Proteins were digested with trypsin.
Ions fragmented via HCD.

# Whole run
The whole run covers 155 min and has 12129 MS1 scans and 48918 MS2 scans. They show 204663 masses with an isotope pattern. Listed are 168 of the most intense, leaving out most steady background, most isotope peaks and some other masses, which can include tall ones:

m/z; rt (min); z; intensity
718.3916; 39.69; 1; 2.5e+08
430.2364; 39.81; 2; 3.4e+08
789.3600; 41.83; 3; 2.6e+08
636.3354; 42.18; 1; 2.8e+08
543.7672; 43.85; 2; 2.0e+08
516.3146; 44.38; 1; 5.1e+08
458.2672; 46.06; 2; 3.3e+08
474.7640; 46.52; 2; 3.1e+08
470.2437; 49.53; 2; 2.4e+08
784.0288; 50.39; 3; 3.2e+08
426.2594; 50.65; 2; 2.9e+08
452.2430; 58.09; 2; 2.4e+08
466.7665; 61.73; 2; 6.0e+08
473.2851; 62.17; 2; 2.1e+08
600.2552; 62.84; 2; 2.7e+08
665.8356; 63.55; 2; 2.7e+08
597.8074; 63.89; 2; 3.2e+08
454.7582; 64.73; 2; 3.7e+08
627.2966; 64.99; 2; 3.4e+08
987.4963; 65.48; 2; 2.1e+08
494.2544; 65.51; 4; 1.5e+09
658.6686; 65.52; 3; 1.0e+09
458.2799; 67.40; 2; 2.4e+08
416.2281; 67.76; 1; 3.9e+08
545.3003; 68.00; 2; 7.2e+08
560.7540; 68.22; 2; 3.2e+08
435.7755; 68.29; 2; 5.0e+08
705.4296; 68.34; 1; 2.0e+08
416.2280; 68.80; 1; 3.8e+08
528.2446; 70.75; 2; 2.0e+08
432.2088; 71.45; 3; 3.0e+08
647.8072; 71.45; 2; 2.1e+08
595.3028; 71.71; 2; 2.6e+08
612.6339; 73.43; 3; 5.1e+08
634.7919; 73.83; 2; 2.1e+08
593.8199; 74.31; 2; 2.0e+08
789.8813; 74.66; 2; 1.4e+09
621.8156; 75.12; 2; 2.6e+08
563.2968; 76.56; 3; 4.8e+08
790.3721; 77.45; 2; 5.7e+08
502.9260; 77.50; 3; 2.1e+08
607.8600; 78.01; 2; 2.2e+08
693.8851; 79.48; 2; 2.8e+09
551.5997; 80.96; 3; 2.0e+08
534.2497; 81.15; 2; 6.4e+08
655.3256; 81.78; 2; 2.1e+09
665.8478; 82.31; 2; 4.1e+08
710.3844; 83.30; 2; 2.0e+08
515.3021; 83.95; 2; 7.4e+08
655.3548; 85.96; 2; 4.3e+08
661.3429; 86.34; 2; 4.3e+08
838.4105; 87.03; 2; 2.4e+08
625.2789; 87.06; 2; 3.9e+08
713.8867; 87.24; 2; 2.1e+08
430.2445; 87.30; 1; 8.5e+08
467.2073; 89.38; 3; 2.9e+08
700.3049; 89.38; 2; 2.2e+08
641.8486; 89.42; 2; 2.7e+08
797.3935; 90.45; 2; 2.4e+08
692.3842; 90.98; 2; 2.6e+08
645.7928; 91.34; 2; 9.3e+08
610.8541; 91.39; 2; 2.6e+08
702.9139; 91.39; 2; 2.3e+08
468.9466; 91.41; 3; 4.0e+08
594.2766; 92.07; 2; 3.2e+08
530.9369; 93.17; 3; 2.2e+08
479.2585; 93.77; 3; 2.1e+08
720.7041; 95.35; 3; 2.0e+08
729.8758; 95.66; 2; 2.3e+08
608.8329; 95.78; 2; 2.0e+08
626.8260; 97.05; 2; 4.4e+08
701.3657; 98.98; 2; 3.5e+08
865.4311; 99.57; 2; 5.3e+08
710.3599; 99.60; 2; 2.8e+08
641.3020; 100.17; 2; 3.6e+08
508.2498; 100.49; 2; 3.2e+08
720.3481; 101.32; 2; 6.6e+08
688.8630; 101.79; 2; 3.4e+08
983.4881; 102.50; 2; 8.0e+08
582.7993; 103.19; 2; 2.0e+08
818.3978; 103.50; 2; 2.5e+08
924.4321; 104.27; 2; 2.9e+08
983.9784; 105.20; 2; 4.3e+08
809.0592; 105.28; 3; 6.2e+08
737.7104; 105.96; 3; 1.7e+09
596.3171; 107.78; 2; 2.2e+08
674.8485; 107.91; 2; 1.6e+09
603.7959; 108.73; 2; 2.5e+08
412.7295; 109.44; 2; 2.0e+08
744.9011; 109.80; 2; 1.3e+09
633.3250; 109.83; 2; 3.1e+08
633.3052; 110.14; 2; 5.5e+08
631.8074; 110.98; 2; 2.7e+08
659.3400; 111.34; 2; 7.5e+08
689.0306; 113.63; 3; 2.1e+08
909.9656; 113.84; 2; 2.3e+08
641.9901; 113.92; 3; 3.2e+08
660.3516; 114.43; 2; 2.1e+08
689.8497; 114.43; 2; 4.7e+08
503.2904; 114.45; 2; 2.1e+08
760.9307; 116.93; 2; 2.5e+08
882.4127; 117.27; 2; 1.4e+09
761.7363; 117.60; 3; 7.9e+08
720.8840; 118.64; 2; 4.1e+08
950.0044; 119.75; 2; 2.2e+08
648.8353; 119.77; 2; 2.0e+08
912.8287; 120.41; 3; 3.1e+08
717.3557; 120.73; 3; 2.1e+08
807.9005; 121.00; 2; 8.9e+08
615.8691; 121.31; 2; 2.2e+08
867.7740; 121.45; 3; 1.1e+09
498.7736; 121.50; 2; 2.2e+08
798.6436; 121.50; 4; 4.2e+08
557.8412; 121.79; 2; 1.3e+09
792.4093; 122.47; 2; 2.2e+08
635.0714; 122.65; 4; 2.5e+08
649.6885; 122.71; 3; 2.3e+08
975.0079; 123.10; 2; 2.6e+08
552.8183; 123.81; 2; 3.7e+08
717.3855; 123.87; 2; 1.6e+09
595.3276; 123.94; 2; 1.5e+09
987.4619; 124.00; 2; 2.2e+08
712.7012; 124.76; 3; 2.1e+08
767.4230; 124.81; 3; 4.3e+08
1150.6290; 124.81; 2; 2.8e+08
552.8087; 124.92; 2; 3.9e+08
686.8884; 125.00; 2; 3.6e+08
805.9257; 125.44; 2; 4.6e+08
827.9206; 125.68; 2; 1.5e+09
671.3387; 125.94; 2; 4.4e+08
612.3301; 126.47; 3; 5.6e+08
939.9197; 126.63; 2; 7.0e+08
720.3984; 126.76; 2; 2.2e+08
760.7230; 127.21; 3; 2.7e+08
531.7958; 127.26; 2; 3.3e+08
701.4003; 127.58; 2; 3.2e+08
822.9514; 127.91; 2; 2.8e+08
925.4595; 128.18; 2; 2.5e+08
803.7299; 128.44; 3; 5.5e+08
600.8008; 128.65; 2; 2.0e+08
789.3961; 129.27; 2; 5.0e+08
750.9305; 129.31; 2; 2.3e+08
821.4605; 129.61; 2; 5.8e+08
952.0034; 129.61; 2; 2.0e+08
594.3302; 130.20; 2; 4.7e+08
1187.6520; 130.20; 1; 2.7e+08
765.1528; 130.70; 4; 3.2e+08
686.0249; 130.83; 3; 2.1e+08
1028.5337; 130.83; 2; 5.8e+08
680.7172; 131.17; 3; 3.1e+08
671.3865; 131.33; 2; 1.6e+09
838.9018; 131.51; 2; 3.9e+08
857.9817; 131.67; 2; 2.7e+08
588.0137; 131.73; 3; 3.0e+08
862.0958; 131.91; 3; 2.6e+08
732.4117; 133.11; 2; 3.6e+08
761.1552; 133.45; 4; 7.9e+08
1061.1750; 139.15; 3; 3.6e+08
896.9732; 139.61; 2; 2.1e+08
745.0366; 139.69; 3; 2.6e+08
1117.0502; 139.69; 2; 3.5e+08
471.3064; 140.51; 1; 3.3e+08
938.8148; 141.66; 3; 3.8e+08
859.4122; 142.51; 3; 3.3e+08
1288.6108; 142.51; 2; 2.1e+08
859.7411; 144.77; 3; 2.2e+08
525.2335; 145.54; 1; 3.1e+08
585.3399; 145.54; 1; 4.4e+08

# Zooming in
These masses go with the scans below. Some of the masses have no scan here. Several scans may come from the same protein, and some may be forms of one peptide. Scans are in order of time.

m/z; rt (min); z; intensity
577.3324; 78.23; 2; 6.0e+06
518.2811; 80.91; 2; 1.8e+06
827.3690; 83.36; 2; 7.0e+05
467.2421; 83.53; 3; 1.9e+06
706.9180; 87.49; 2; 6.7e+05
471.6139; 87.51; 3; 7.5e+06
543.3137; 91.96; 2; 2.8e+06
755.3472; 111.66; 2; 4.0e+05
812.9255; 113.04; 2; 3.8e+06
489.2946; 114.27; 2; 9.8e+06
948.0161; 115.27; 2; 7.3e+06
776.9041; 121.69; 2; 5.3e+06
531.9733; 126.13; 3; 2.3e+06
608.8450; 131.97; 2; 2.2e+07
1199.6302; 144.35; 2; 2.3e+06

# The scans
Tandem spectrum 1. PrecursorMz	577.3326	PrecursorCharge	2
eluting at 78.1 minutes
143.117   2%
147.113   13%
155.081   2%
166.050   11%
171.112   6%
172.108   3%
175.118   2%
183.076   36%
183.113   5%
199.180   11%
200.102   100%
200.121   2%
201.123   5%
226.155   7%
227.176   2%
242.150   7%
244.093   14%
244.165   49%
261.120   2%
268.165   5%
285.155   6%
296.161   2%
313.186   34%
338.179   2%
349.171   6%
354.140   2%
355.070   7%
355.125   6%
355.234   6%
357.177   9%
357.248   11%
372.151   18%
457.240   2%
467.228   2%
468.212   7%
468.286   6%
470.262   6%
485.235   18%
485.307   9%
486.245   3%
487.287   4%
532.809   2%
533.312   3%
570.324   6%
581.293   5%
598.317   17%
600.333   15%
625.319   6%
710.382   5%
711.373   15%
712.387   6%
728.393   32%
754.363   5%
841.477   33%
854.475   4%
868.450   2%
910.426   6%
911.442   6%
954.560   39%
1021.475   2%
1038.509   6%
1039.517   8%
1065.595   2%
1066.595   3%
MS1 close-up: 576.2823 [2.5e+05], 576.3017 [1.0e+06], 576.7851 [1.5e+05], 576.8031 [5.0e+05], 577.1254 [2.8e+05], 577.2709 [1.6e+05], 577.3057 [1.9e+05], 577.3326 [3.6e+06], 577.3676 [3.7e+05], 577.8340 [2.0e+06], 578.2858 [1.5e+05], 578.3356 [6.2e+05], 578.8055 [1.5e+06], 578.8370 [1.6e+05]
Call: AQLIQDQLPK
Assignment confidence: very strong, 99%
Source protein: Methyltransferase (Bd0643, Q6MQ42)
Fragment matches:
143.117   2% [none]
147.113   13% [y1]
155.081   2% [none]
166.050   11% [none]
171.112   6% [none]
172.108   3% [a2]
175.118   2% [none]
183.076   36% [b2-NH3]
183.113   5% [none]
199.180   11% [internal LI-CO]
200.102   100% [b2]
200.121   2% [none]
201.123   5% [none]
226.155   7% [y2-H2O]
227.176   2% [internal LI]
242.150   7% [internal QL]
244.093   14% [internal QD]
244.165   49% [y2]
261.120   2% [none]
268.165   5% [none]
285.155   6% [none]
296.161   2% [b3-NH3]
313.186   34% [b3]
338.179   2% [none]
349.171   6% [none]
354.140   2% [none]
355.070   7% [none]
355.125   6% [none]
355.234   6% [internal QLI]
357.177   9% [internal IQD]
357.248   11% [y3]
372.151   18% [internal QDQ]
457.240   2% [none]
467.228   2% [none]
468.212   7% [none]
468.286   6% [none]
470.262   6% [internal LIQD]
485.235   18% [internal IQDQ]
485.307   9% [y4]
486.245   3% [none]
487.287   4% [none]
532.809   2% [y9-H2O++]
533.312   3% [y9-H2O++ iso1]
570.324   6% [none]
581.293   5% [none]
598.317   17% [none]
600.333   15% [y5]
625.319   6% [none]
710.382   5% [y6-H2O]
711.373   15% [none]
712.387   6% [none]
728.393   32% [y6]
754.363   5% [none]
841.477   33% [y7]
854.475   4% [none]
868.450   2% [none]
910.426   6% [none]
911.442   6% [none]
954.560   39% [y8]
1021.475   2% [none]
1038.509   6% [none]
1039.517   8% [none]
1065.595   2% [y9-NH3]
1066.595   3% [y9-NH3 iso1]
Further peaks fit a co-eluting peptide: IGNIEYISDK [z=2] - 171.11 b2; 285.16 b3; 349.17 y3; 625.32 y5; 754.36 y6; 1038.51 y9

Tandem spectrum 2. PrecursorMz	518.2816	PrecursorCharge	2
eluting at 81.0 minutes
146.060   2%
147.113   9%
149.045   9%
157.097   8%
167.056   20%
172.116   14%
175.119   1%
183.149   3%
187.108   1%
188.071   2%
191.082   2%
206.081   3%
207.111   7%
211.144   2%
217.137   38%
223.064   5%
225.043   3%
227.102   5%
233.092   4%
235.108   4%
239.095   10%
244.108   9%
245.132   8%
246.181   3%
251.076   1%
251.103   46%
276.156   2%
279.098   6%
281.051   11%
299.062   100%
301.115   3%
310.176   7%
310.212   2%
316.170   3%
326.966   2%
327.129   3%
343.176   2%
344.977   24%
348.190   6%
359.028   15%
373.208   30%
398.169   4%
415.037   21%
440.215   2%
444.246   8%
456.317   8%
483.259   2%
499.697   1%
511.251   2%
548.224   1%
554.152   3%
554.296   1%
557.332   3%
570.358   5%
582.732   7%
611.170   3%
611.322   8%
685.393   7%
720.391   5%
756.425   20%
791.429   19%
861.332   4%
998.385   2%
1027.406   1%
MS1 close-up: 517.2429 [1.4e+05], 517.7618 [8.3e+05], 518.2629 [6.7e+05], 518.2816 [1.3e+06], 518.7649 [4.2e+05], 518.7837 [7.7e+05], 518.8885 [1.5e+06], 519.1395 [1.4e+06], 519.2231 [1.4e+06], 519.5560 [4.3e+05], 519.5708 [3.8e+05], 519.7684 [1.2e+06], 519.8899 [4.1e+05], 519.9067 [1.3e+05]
Call: MIAYLAPEK
Assignment confidence: very strong, 99%
Source protein: Methyltransferase (Bd0643, Q6MQ42)
Fragment matches:
146.060   2% [none]
147.113   9% [y1]
149.045   9% [none]
157.097   8% [none]
167.056   20% [none]
172.116   14% [none]
175.119   1% [none]
183.149   3% [none]
187.108   1% [none]
188.071   2% [none]
191.082   2% [none]
206.081   3% [none]
207.111   7% [none]
211.144   2% [none]
217.137   38% [a2]
223.064   5% [none]
225.043   3% [none]
227.102   5% [none]
233.092   4% [none]
235.108   4% [none]
239.095   10% [none]
244.108   9% [none]
245.132   8% [b2]
246.181   3% [none]
251.076   1% [none]
251.103   46% [none]
276.156   2% [y2]
279.098   6% [none]
281.051   11% [none]
299.062   100% [none]
301.115   3% [none]
310.176   7% [none]
310.212   2% [none]
316.170   3% [b3]
326.966   2% [none]
327.129   3% [none]
343.176   2% [none]
344.977   24% [none]
348.190   6% [internal IAY]
359.028   15% [none]
373.208   30% [y3]
398.169   4% [none]
415.037   21% [none]
440.215   2% [none]
444.246   8% [y4]
456.317   8% [none]
483.259   2% [none]
499.697   1% [none]
511.251   2% [none]
548.224   1% [none]
554.152   3% [none]
554.296   1% [none]
557.332   3% [y5]
570.358   5% [none]
582.732   7% [none]
611.170   3% [none]
611.322   8% [none]
685.393   7% [none]
720.391   5% [y6]
756.425   20% [none]
791.429   19% [y7]
861.332   4% [none]
998.385   2% [none]
1027.406   1% [none]
Further peaks fit a co-eluting peptide: DYADNPLVK [z=2] - 246.18 y2; 279.10 b2; 456.32 y4; 570.36 y5; 685.39 y6; 756.43 y7

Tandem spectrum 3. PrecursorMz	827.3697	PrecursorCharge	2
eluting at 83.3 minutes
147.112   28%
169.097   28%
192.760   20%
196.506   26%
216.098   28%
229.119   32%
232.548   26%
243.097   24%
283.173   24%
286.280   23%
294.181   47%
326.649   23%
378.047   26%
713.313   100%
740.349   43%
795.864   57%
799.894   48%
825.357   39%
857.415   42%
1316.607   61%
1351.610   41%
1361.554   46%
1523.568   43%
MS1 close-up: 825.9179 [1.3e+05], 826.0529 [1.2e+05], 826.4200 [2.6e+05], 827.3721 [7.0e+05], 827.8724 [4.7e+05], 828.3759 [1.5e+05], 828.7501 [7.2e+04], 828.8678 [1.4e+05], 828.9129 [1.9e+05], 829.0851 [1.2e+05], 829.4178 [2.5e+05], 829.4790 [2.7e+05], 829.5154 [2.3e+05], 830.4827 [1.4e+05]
Call: unknown

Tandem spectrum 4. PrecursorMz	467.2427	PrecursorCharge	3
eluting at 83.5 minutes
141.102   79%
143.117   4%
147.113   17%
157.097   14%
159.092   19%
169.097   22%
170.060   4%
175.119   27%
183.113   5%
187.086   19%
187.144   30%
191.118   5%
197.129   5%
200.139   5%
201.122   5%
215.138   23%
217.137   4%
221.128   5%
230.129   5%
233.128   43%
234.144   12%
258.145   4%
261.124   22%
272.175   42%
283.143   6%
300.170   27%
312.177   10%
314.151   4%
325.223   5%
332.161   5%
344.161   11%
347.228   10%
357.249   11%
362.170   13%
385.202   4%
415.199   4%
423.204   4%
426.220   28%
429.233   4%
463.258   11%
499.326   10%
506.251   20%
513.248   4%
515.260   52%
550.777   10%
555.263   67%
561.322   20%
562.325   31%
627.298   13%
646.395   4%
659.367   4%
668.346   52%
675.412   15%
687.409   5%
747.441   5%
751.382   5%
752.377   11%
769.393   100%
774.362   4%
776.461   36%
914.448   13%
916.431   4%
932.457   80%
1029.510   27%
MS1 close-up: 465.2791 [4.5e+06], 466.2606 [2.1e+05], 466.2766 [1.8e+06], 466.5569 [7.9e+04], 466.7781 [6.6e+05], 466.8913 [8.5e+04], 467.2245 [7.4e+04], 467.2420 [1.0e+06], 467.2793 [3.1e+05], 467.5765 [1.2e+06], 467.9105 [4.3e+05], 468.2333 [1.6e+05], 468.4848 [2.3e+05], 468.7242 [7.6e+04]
Call: LWAPYTIENHR
Assignment confidence: very strong, 99%
Source protein: Methyltransferase (Bd0643, Q6MQ42)
Fragment matches:
141.102   79% [internal AP-CO]
143.117   4% [none]
147.113   17% [none]
157.097   14% [none]
159.092   19% [immonium W]
169.097   22% [internal AP]
170.060   4% [none]
175.119   27% [y1]
183.113   5% [none]
187.086   19% [none]
187.144   30% [internal TI-CO]
191.118   5% [none]
197.129   5% [internal TI-H2O]
200.139   5% [none]
201.122   5% [none]
215.138   23% [internal TI]
217.137   4% [none]
221.128   5% [none]
230.129   5% [none]
233.128   43% [internal PY-CO]
234.144   12% [none]
258.145   4% [none]
261.124   22% [internal PY]
272.175   42% [a2]
283.143   6% [none]
300.170   27% [b2]
312.177   10% [y2]
314.151   4% [none]
325.223   5% [none]
332.161   5% [internal APY]
344.161   11% [internal PYT-H2O]
347.228   10% [none]
357.249   11% [none]
362.170   13% [internal PYT]
385.202   4% [y6++]
415.199   4% [none]
423.204   4% [none]
426.220   28% [y3]
429.233   4% [none]
463.258   11% [none]
499.326   10% [none]
506.251   20% [y8-H2O++]
513.248   4% [none]
515.260   52% [y8++]
550.777   10% [y9++]
555.263   67% [y4]
561.322   20% [none]
562.325   31% [none]
627.298   13% [none]
646.395   4% [none]
659.367   4% [none]
668.346   52% [y5]
675.412   15% [none]
687.409   5% [none]
747.441   5% [none]
751.382   5% [y6-H2O]
752.377   11% [none]
769.393   100% [y6]
774.362   4% [none]
776.461   36% [none]
914.448   13% [y7-H2O]
916.431   4% [none]
932.457   80% [y7]
1029.510   27% [y8]

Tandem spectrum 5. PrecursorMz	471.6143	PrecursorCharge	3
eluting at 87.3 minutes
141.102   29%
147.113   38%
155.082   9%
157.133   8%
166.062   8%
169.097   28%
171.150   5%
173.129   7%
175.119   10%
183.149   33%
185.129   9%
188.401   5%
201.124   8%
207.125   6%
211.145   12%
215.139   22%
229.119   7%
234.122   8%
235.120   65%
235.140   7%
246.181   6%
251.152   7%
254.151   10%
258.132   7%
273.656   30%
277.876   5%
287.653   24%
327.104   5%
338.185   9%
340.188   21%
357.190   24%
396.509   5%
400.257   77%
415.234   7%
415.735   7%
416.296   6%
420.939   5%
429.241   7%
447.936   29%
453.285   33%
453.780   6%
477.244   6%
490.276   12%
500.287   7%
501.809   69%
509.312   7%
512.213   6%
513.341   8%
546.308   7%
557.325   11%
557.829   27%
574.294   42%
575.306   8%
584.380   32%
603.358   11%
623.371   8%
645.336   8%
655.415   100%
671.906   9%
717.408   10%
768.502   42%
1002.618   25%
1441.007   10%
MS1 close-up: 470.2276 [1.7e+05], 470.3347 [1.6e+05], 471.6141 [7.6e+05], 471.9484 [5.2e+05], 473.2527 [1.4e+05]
Call: APLEPHIAALPGVK
Assignment confidence: very strong, 99%
Source protein: Methyltransferase (Bd0643, Q6MQ42)
Fragment matches:
141.102   29% [a2]
147.113   38% [y1]
155.082   9% [internal PG]
157.133   8% [internal IA-CO]
166.062   8% [none]
169.097   28% [b2]
171.150   5% [none]
173.129   7% [none]
175.119   10% [none]
183.149   33% [internal PL-CO]
185.129   9% [internal IA]
188.401   5% [none]
201.124   8% [none]
207.125   6% [internal PH-CO]
211.145   12% [internal PL]
215.139   22% [none]
229.119   7% [none]
234.122   8% [none]
235.120   65% [internal PH]
235.140   7% [none]
246.181   6% [y2]
251.152   7% [internal HI]
254.151   10% [internal PGV]
258.132   7% [none]
273.656   30% [none]
277.876   5% [none]
287.653   24% [none]
327.104   5% [none]
338.185   9% [none]
340.188   21% [internal PLE]
357.190   24% [none]
396.509   5% [none]
400.257   77% [y4]
415.234   7% [b8++]
415.735   7% [b8++ iso1]
416.296   6% [none]
420.939   5% [none]
429.241   7% [none]
447.936   29% [y13+++]
453.285   33% [y9++]
453.780   6% [none]
477.244   6% [internal LEPH]
490.276   12% [b5-H2O]
500.287   7% [none]
501.809   69% [y10++]
509.312   7% [none]
512.213   6% [none]
513.341   8% [y5]
546.308   7% [none]
557.325   11% [y11-H2O++]
557.829   27% [none]
574.294   42% [none]
575.306   8% [none]
584.380   32% [y6]
603.358   11% [none]
623.371   8% [none]
645.336   8% [b6]
655.415   100% [y7]
671.906   9% [none]
717.408   10% [none]
768.502   42% [y8]
1002.618   25% [y10]
1441.007   10% [none]

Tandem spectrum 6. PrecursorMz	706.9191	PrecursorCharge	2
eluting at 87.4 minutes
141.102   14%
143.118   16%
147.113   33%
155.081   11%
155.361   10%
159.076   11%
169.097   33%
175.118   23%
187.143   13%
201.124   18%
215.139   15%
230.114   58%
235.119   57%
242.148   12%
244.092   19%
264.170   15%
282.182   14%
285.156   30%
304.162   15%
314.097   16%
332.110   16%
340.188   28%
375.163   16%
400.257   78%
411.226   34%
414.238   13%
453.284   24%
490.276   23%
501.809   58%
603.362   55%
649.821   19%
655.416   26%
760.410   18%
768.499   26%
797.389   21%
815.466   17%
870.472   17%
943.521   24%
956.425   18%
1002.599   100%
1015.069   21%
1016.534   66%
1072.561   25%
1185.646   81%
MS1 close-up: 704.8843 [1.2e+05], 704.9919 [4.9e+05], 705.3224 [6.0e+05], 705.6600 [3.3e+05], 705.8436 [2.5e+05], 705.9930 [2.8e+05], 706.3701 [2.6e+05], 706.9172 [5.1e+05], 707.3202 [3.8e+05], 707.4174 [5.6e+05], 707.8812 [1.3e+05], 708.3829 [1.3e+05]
The same neutral mass as scan 5, in a different charge state and at about the same time. Recurring here: scan 5's b2, y1, y4, y7, y8, y9++ and y10++.
Call: APLEPHIAALPGVK
Assignment confidence: very strong, 99%
Source protein: Methyltransferase (Bd0643, Q6MQ42)
Fragment matches:
141.102   14% [a2]
143.118   16% [none]
147.113   33% [y1]
155.081   11% [none]
155.361   10% [none]
159.076   11% [none]
169.097   33% [b2]
175.118   23% [none]
187.143   13% [none]
201.124   18% [none]
215.139   15% [none]
230.114   58% [none]
235.119   57% [none]
242.148   12% [none]
244.092   19% [none]
264.170   15% [b3-H2O]
282.182   14% [b3]
285.156   30% [none]
304.162   15% [none]
314.097   16% [none]
332.110   16% [none]
340.188   28% [internal PLE]
375.163   16% [none]
400.257   78% [y4]
411.226   34% [b4]
414.238   13% [none]
453.284   24% [y9++]
490.276   23% [internal PHIAA]
501.809   58% [y10++]
603.362   55% [internal PHIAAL]
649.821   19% [none]
655.416   26% [y7]
760.410   18% [none]
768.499   26% [y8]
797.389   21% [none]
815.466   17% [none]
870.472   17% [none]
943.521   24% [none]
956.425   18% [none]
1002.599   100% [none]
1015.069   21% [none]
1016.534   66% [none]
1072.561   25% [none]
1185.646   81% [none]

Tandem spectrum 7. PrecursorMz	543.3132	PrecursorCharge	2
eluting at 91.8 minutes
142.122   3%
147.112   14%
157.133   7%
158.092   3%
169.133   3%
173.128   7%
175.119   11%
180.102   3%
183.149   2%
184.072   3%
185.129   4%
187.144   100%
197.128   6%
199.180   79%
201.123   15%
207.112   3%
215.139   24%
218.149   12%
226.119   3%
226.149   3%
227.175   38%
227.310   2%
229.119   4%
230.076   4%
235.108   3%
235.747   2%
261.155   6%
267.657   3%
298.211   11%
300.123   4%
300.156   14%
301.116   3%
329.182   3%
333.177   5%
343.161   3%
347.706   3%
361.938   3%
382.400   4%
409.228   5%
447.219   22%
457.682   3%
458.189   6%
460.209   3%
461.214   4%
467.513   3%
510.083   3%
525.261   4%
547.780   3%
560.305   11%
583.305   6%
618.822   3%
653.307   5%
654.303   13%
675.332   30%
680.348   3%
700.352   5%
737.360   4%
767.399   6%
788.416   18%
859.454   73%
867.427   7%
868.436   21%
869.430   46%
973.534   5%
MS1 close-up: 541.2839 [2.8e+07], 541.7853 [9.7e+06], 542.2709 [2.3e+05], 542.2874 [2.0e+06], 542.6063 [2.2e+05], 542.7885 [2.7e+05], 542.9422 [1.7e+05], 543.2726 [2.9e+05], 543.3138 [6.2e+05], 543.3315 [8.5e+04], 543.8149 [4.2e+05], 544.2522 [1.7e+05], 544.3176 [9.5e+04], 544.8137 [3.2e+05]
Call: IIAIDINDAK
Assignment confidence: very strong, 99%
Source protein: S-(hydroxymethyl)glutathione dehydrogenase (adhC, Q6MPF7)
Fragment matches:
142.122   3% [none]
147.112   14% [y1]
157.133   7% [internal IA-CO]
158.092   3% [none]
169.133   3% [none]
173.128   7% [none]
175.119   11% [none]
180.102   3% [none]
183.149   2% [none]
184.072   3% [none]
185.129   4% [internal IA]
187.144   100% [none]
197.128   6% [none]
199.180   79% [a2]
201.123   15% [y2-NH3]
207.112   3% [none]
215.139   24% [none]
218.149   12% [y2]
226.119   3% [none]
226.149   3% [none]
227.175   38% [b2]
227.310   2% [none]
229.119   4% [internal ID]
230.076   4% [internal ND]
235.108   3% [none]
235.747   2% [none]
261.155   6% [none]
267.657   3% [none]
298.211   11% [b3]
300.123   4% [none]
300.156   14% [internal AID]
301.116   3% [internal NDA]
329.182   3% [none]
333.177   5% [y3]
343.161   3% [internal DIN]
347.706   3% [none]
361.938   3% [none]
382.400   4% [none]
409.228   5% [none]
447.219   22% [y4]
457.682   3% [none]
458.189   6% [internal DIND]
460.209   3% [none]
461.214   4% [none]
467.513   3% [none]
510.083   3% [none]
525.261   4% [none]
547.780   3% [none]
560.305   11% [y5]
583.305   6% [none]
618.822   3% [none]
653.307   5% [none]
654.303   13% [none]
675.332   30% [y6]
680.348   3% [none]
700.352   5% [none]
737.360   4% [none]
767.399   6% [none]
788.416   18% [y7]
859.454   73% [y8]
867.427   7% [none]
868.436   21% [none]
869.430   46% [none]
973.534   5% [none]

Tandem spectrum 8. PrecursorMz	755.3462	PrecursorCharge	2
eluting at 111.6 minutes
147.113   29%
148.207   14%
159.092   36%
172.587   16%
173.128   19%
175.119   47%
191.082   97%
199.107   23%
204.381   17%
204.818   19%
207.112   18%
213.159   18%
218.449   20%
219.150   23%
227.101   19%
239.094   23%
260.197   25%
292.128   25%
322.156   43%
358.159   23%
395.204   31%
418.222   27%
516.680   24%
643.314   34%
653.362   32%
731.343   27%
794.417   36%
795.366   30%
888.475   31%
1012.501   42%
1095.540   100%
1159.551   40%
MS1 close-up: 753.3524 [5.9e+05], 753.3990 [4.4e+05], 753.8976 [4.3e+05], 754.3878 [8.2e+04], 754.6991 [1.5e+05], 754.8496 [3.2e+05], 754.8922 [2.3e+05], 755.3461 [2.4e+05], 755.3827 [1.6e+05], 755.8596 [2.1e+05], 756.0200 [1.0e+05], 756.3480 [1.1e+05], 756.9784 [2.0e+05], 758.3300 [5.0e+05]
Call: no confident match

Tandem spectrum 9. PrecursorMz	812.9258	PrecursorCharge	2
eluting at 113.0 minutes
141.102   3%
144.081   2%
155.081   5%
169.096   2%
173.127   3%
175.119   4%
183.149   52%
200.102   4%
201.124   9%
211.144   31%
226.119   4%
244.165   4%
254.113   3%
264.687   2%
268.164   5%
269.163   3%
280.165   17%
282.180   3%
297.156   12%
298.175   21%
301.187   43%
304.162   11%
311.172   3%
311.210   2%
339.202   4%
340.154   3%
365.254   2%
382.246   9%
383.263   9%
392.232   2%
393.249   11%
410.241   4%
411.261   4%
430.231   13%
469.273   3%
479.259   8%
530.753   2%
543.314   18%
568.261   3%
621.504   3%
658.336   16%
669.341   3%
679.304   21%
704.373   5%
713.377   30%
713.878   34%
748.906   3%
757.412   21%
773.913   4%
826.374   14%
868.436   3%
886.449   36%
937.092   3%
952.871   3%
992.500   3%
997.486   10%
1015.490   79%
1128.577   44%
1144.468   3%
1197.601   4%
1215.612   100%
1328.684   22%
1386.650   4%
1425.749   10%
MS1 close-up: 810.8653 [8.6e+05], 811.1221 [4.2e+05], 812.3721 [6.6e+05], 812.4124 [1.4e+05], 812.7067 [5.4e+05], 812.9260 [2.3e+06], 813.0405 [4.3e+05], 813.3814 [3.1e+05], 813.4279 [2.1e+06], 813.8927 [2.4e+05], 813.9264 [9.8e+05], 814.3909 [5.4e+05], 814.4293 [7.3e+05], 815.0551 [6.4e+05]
Call: AGAPLSIEEVDLEGPK
Assignment confidence: very strong, 99%
Source protein: S-(hydroxymethyl)glutathione dehydrogenase (adhC, Q6MPF7)
Fragment matches:
141.102   3% [internal AP-CO]
144.081   2% [none]
155.081   5% [internal GP]
169.096   2% [internal AP]
173.127   3% [internal LS-CO]
175.119   4% [none]
183.149   52% [internal PL-CO]
200.102   4% [b3]
201.124   9% [internal LS]
211.144   31% [internal PL]
226.119   4% [internal GAP]
244.165   4% [y2]
254.113   3% [none]
264.687   2% [none]
268.164   5% [none]
269.163   3% [a4]
280.165   17% [internal PLS-H2O]
282.180   3% [internal APL]
297.156   12% [b4]
298.175   21% [internal PLS]
301.187   43% [y3]
304.162   11% [none]
311.172   3% [none]
311.210   2% [none]
339.202   4% [internal GAPL]
340.154   3% [none]
365.254   2% [none]
382.246   9% [a5]
383.263   9% [none]
392.232   2% [b5-H2O]
393.249   11% [none]
410.241   4% [b5]
411.261   4% [internal PLSI]
430.231   13% [y4]
469.273   3% [none]
479.259   8% [b6-H2O]
530.753   2% [none]
543.314   18% [y5]
568.261   3% [none]
621.504   3% [none]
658.336   16% [y6]
669.341   3% [internal PLSIEE]
679.304   21% [none]
704.373   5% [y13-H2O++]
713.377   30% [y13++]
713.878   34% [y13++ iso1]
748.906   3% [y14++]
757.412   21% [y7]
773.913   4% [none]
826.374   14% [none]
868.436   3% [b9]
886.449   36% [y8]
937.092   3% [none]
952.871   3% [none]
992.500   3% [none]
997.486   10% [y9-H2O]
1015.490   79% [y9]
1128.577   44% [y10]
1144.468   3% [none]
1197.601   4% [y11-H2O]
1215.612   100% [y11]
1328.684   22% [y12]
1386.650   4% [none]
1425.749   10% [y13]

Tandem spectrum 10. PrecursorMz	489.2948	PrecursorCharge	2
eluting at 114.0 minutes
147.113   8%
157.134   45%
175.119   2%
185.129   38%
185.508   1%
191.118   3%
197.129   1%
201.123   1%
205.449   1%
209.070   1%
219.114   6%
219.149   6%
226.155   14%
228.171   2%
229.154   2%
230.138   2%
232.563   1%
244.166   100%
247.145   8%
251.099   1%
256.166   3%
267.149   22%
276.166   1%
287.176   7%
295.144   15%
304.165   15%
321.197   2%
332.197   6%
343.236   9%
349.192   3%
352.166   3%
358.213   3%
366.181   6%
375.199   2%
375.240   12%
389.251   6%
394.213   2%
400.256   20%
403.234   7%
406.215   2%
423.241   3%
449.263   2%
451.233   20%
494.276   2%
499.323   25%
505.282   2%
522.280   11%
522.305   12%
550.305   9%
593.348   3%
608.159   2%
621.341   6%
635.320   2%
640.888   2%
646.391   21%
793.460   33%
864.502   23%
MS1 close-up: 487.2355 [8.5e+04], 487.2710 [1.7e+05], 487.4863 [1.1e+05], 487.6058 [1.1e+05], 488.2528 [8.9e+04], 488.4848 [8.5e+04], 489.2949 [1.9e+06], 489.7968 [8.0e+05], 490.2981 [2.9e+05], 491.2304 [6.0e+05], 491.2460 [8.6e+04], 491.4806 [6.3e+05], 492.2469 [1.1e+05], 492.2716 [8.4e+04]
Call: unassigned

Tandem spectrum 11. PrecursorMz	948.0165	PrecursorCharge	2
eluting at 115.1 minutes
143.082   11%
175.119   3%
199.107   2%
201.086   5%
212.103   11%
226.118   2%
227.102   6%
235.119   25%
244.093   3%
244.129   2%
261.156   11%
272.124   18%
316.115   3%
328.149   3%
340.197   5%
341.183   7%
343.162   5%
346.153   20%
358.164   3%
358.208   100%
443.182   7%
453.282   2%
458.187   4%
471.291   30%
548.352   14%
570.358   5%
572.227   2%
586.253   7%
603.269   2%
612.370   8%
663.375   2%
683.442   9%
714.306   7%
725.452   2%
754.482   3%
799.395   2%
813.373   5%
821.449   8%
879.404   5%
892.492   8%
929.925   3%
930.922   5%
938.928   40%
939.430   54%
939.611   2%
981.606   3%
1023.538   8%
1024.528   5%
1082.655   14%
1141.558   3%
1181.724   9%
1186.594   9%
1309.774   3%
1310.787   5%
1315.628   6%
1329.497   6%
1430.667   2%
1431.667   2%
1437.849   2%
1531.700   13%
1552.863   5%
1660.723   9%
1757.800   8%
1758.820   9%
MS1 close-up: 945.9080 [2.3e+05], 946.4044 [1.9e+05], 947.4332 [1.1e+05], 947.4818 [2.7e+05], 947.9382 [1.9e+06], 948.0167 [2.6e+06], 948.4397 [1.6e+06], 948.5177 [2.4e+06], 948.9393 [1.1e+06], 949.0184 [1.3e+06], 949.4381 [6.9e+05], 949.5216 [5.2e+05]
Call: no reliable match

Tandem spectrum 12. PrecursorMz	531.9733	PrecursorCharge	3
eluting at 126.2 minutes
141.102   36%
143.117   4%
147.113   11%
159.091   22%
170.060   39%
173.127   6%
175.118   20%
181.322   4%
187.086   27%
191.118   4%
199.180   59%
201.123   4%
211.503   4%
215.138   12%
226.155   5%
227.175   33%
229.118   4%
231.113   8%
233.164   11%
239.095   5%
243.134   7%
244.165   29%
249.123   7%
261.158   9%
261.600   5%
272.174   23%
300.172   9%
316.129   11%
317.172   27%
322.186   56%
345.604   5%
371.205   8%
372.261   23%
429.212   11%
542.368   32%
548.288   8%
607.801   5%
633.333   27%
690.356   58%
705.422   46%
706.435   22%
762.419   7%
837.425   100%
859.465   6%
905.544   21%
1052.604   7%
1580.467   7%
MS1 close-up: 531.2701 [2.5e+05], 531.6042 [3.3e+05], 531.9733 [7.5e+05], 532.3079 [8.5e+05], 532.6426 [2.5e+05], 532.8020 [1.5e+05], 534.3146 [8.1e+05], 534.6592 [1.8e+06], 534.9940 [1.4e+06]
Call: LWELFTVYGIKPK
Assignment confidence: strong, 95%
Source protein: Methyltransferase (Bd0643, Q6MQ42)
Fragment matches:
141.102   36% [none]
143.117   4% [none]
147.113   11% [y1]
159.091   22% [immonium W]
170.060   39% [none]
173.127   6% [none]
175.118   20% [none]
181.322   4% [none]
187.086   27% [none]
191.118   4% [none]
199.180   59% [none]
201.123   4% [none]
211.503   4% [none]
215.138   12% [none]
226.155   5% [y2-H2O]
227.175   33% [none]
229.118   4% [none]
231.113   8% [none]
233.164   11% [none]
239.095   5% [none]
243.134   7% [none]
244.165   29% [y2]
249.123   7% [none]
261.158   9% [none]
261.600   5% [none]
272.174   23% [a2]
300.172   9% [b2]
316.129   11% [none]
317.172   27% [none]
322.186   56% [none]
345.604   5% [none]
371.205   8% [none]
372.261   23% [y3]
429.212   11% [b3]
542.368   32% [y5]
548.288   8% [none]
607.801   5% [none]
633.333   27% [none]
690.356   58% [none]
705.422   46% [y6]
706.435   22% [none]
762.419   7% [none]
837.425   100% [none]
859.465   6% [none]
905.544   21% [y8]
1052.604   7% [y9]
1580.467   7% [none]

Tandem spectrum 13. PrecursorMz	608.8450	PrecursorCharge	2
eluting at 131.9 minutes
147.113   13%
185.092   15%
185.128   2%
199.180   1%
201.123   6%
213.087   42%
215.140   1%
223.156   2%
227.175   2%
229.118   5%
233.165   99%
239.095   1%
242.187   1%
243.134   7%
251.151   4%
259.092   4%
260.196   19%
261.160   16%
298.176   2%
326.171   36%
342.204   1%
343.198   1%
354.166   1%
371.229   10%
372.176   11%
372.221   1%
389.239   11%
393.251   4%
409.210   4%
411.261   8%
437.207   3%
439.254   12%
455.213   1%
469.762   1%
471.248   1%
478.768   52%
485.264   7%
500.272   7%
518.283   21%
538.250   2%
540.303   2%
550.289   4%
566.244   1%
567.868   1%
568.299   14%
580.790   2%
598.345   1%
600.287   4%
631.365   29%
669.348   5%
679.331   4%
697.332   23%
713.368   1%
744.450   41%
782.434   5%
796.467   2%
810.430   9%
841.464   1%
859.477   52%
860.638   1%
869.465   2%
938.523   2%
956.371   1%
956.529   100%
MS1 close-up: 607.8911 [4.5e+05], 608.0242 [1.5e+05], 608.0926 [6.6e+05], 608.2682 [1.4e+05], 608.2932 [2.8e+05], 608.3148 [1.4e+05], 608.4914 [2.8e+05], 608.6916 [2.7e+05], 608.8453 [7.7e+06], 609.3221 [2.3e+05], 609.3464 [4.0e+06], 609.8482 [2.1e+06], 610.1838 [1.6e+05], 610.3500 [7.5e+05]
Call: FLPDLLEELK
Assignment confidence: very strong, 99%
Source protein: Methyltransferase (Bd0643, Q6MQ42)
Fragment matches:
147.113   13% [y1]
185.092   15% [internal PD-CO]
185.128   2% [none]
199.180   1% [internal LL-CO]
201.123   6% [internal DL-CO]
213.087   42% [internal PD]
215.140   1% [internal LE-CO]
223.156   2% [none]
227.175   2% [internal LL]
229.118   5% [internal DL]
233.165   99% [a2]
239.095   1% [none]
242.187   1% [y2-H2O]
243.134   7% [internal LE]
251.151   4% [none]
259.092   4% [internal EE]
260.196   19% [y2]
261.160   16% [b2]
298.176   2% [none]
326.171   36% [internal LPD]
342.204   1% [internal DLL]
343.198   1% [none]
354.166   1% [internal LEE-H2O]
371.229   10% [y3-H2O]
372.176   11% [internal LEE]
372.221   1% [none]
389.239   11% [y3]
393.251   4% [none]
409.210   4% [none]
411.261   8% [none]
437.207   3% [none]
439.254   12% [internal LPDL]
455.213   1% [none]
469.762   1% [y8-H2O++]
471.248   1% [internal DLLE]
478.768   52% [y8++]
485.264   7% [internal LLEE]
500.272   7% [y4-H2O]
518.283   21% [y4]
538.250   2% [none]
540.303   2% [none]
550.289   4% [none]
566.244   1% [none]
567.868   1% [none]
568.299   14% [internal PDLLE]
580.790   2% [none]
598.345   1% [none]
600.287   4% [none]
631.365   29% [y5]
669.348   5% [none]
679.331   4% [none]
697.332   23% [none]
713.368   1% [none]
744.450   41% [y6]
782.434   5% [none]
796.467   2% [none]
810.430   9% [none]
841.464   1% [y7-H2O]
859.477   52% [y7]
860.638   1% [none]
869.465   2% [none]
938.523   2% [y8-H2O]
956.371   1% [none]
956.529   100% [y8]

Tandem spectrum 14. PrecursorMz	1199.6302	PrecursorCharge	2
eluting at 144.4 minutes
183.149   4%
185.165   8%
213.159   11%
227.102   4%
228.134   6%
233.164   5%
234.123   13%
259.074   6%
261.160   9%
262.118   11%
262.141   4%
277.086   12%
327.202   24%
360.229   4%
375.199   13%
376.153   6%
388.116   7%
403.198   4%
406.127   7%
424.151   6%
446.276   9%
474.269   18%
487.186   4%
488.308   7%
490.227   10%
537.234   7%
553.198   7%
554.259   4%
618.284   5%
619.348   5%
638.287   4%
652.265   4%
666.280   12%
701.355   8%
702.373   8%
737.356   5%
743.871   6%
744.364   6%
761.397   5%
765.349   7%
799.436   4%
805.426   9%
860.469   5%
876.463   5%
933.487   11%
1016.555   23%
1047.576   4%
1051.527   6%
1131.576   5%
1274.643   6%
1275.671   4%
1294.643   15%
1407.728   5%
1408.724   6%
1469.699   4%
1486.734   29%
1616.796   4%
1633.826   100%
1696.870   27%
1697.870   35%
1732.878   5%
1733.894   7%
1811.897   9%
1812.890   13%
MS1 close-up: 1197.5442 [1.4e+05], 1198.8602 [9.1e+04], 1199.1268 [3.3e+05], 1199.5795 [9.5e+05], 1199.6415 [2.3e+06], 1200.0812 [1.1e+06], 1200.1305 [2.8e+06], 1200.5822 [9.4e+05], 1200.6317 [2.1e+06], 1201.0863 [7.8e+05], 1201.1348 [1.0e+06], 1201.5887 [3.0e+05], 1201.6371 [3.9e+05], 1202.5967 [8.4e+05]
Call: VINFLDPLPDNNLGAWMLLDK
Assignment confidence: very strong, 99%
Source protein: Methyltransferase (Bd0643, Q6MQ42)
Fragment matches:
183.149   4% [none]
185.165   8% [a2]
213.159   11% [b2]
227.102   4% [none]
228.134   6% [none]
233.164   5% [none]
234.123   13% [none]
259.074   6% [none]
261.160   9% [none]
262.118   11% [none]
262.141   4% [y2]
277.086   12% [none]
327.202   24% [b3]
360.229   4% [none]
375.199   13% [none]
376.153   6% [none]
388.116   7% [none]
403.198   4% [none]
406.127   7% [none]
424.151   6% [none]
446.276   9% [a4]
474.269   18% [b4]
487.186   4% [none]
488.308   7% [y4]
490.227   10% [internal NFLD]
537.234   7% [none]
553.198   7% [none]
554.259   4% [internal PDNNL]
618.284   5% [none]
619.348   5% [y5]
638.287   4% [none]
652.265   4% [none]
666.280   12% [none]
701.355   8% [none]
702.373   8% [none]
737.356   5% [none]
743.871   6% [y13++]
744.364   6% [none]
761.397   5% [none]
765.349   7% [none]
799.436   4% [b7]
805.426   9% [y6]
860.469   5% [none]
876.463   5% [y7]
933.487   11% [y8]
1016.555   23% [none]
1047.576   4% [none]
1051.527   6% [none]
1131.576   5% [none]
1274.643   6% [y11]
1275.671   4% [none]
1294.643   15% [none]
1407.728   5% [none]
1408.724   6% [none]
1469.699   4% [y13-NH3]
1486.734   29% [y13]
1616.796   4% [none]
1633.826   100% [none]
1696.870   27% [y15]
1697.870   35% [y15 iso1]
1732.878   5% [none]
1733.894   7% [none]
1811.897   9% [y16]
1812.890   13% [y16 iso1]

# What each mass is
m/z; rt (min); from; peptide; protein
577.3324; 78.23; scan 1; AQLIQDQLPK; Methyltransferase (Q6MQ42)
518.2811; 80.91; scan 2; MIAYLAPEK; Methyltransferase (Q6MQ42)
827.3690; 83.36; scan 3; no label; -
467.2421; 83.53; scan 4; LWAPYTIENHR; Methyltransferase (Q6MQ42)
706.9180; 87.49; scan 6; APLEPHIAALPGVK; Methyltransferase (Q6MQ42)
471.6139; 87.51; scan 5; APLEPHIAALPGVK; Methyltransferase (Q6MQ42)
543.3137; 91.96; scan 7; IIAIDINDAK; adhC
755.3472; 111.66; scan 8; no label; -
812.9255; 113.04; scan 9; AGAPLSIEEVDLEGPK; adhC
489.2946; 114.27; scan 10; no label; -
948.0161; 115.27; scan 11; no label; -
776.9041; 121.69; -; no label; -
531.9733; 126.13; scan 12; LWELFTVYGIKPK; Methyltransferase (Q6MQ42)
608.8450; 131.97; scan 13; FLPDLLEELK; Methyltransferase (Q6MQ42)
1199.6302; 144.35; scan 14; VINFLDPLPDNNLGAWMLLDK; Methyltransferase (Q6MQ42)

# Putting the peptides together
- Scans 1, 2, 4, 5, 6, 12, 13 and 14: 7 peptides of Methyltransferase (Bd0643, Q6MQ42). These scans cover residues 1-19, 69-79, 81-90, 95-115, 150-162 and 194-207 of its 300 residues.
- Scans 7 and 9: 2 peptides of S-(hydroxymethyl)glutathione dehydrogenase (adhC, Q6MPF7). These scans cover residues 11-26 and 214-223 of its 369 residues.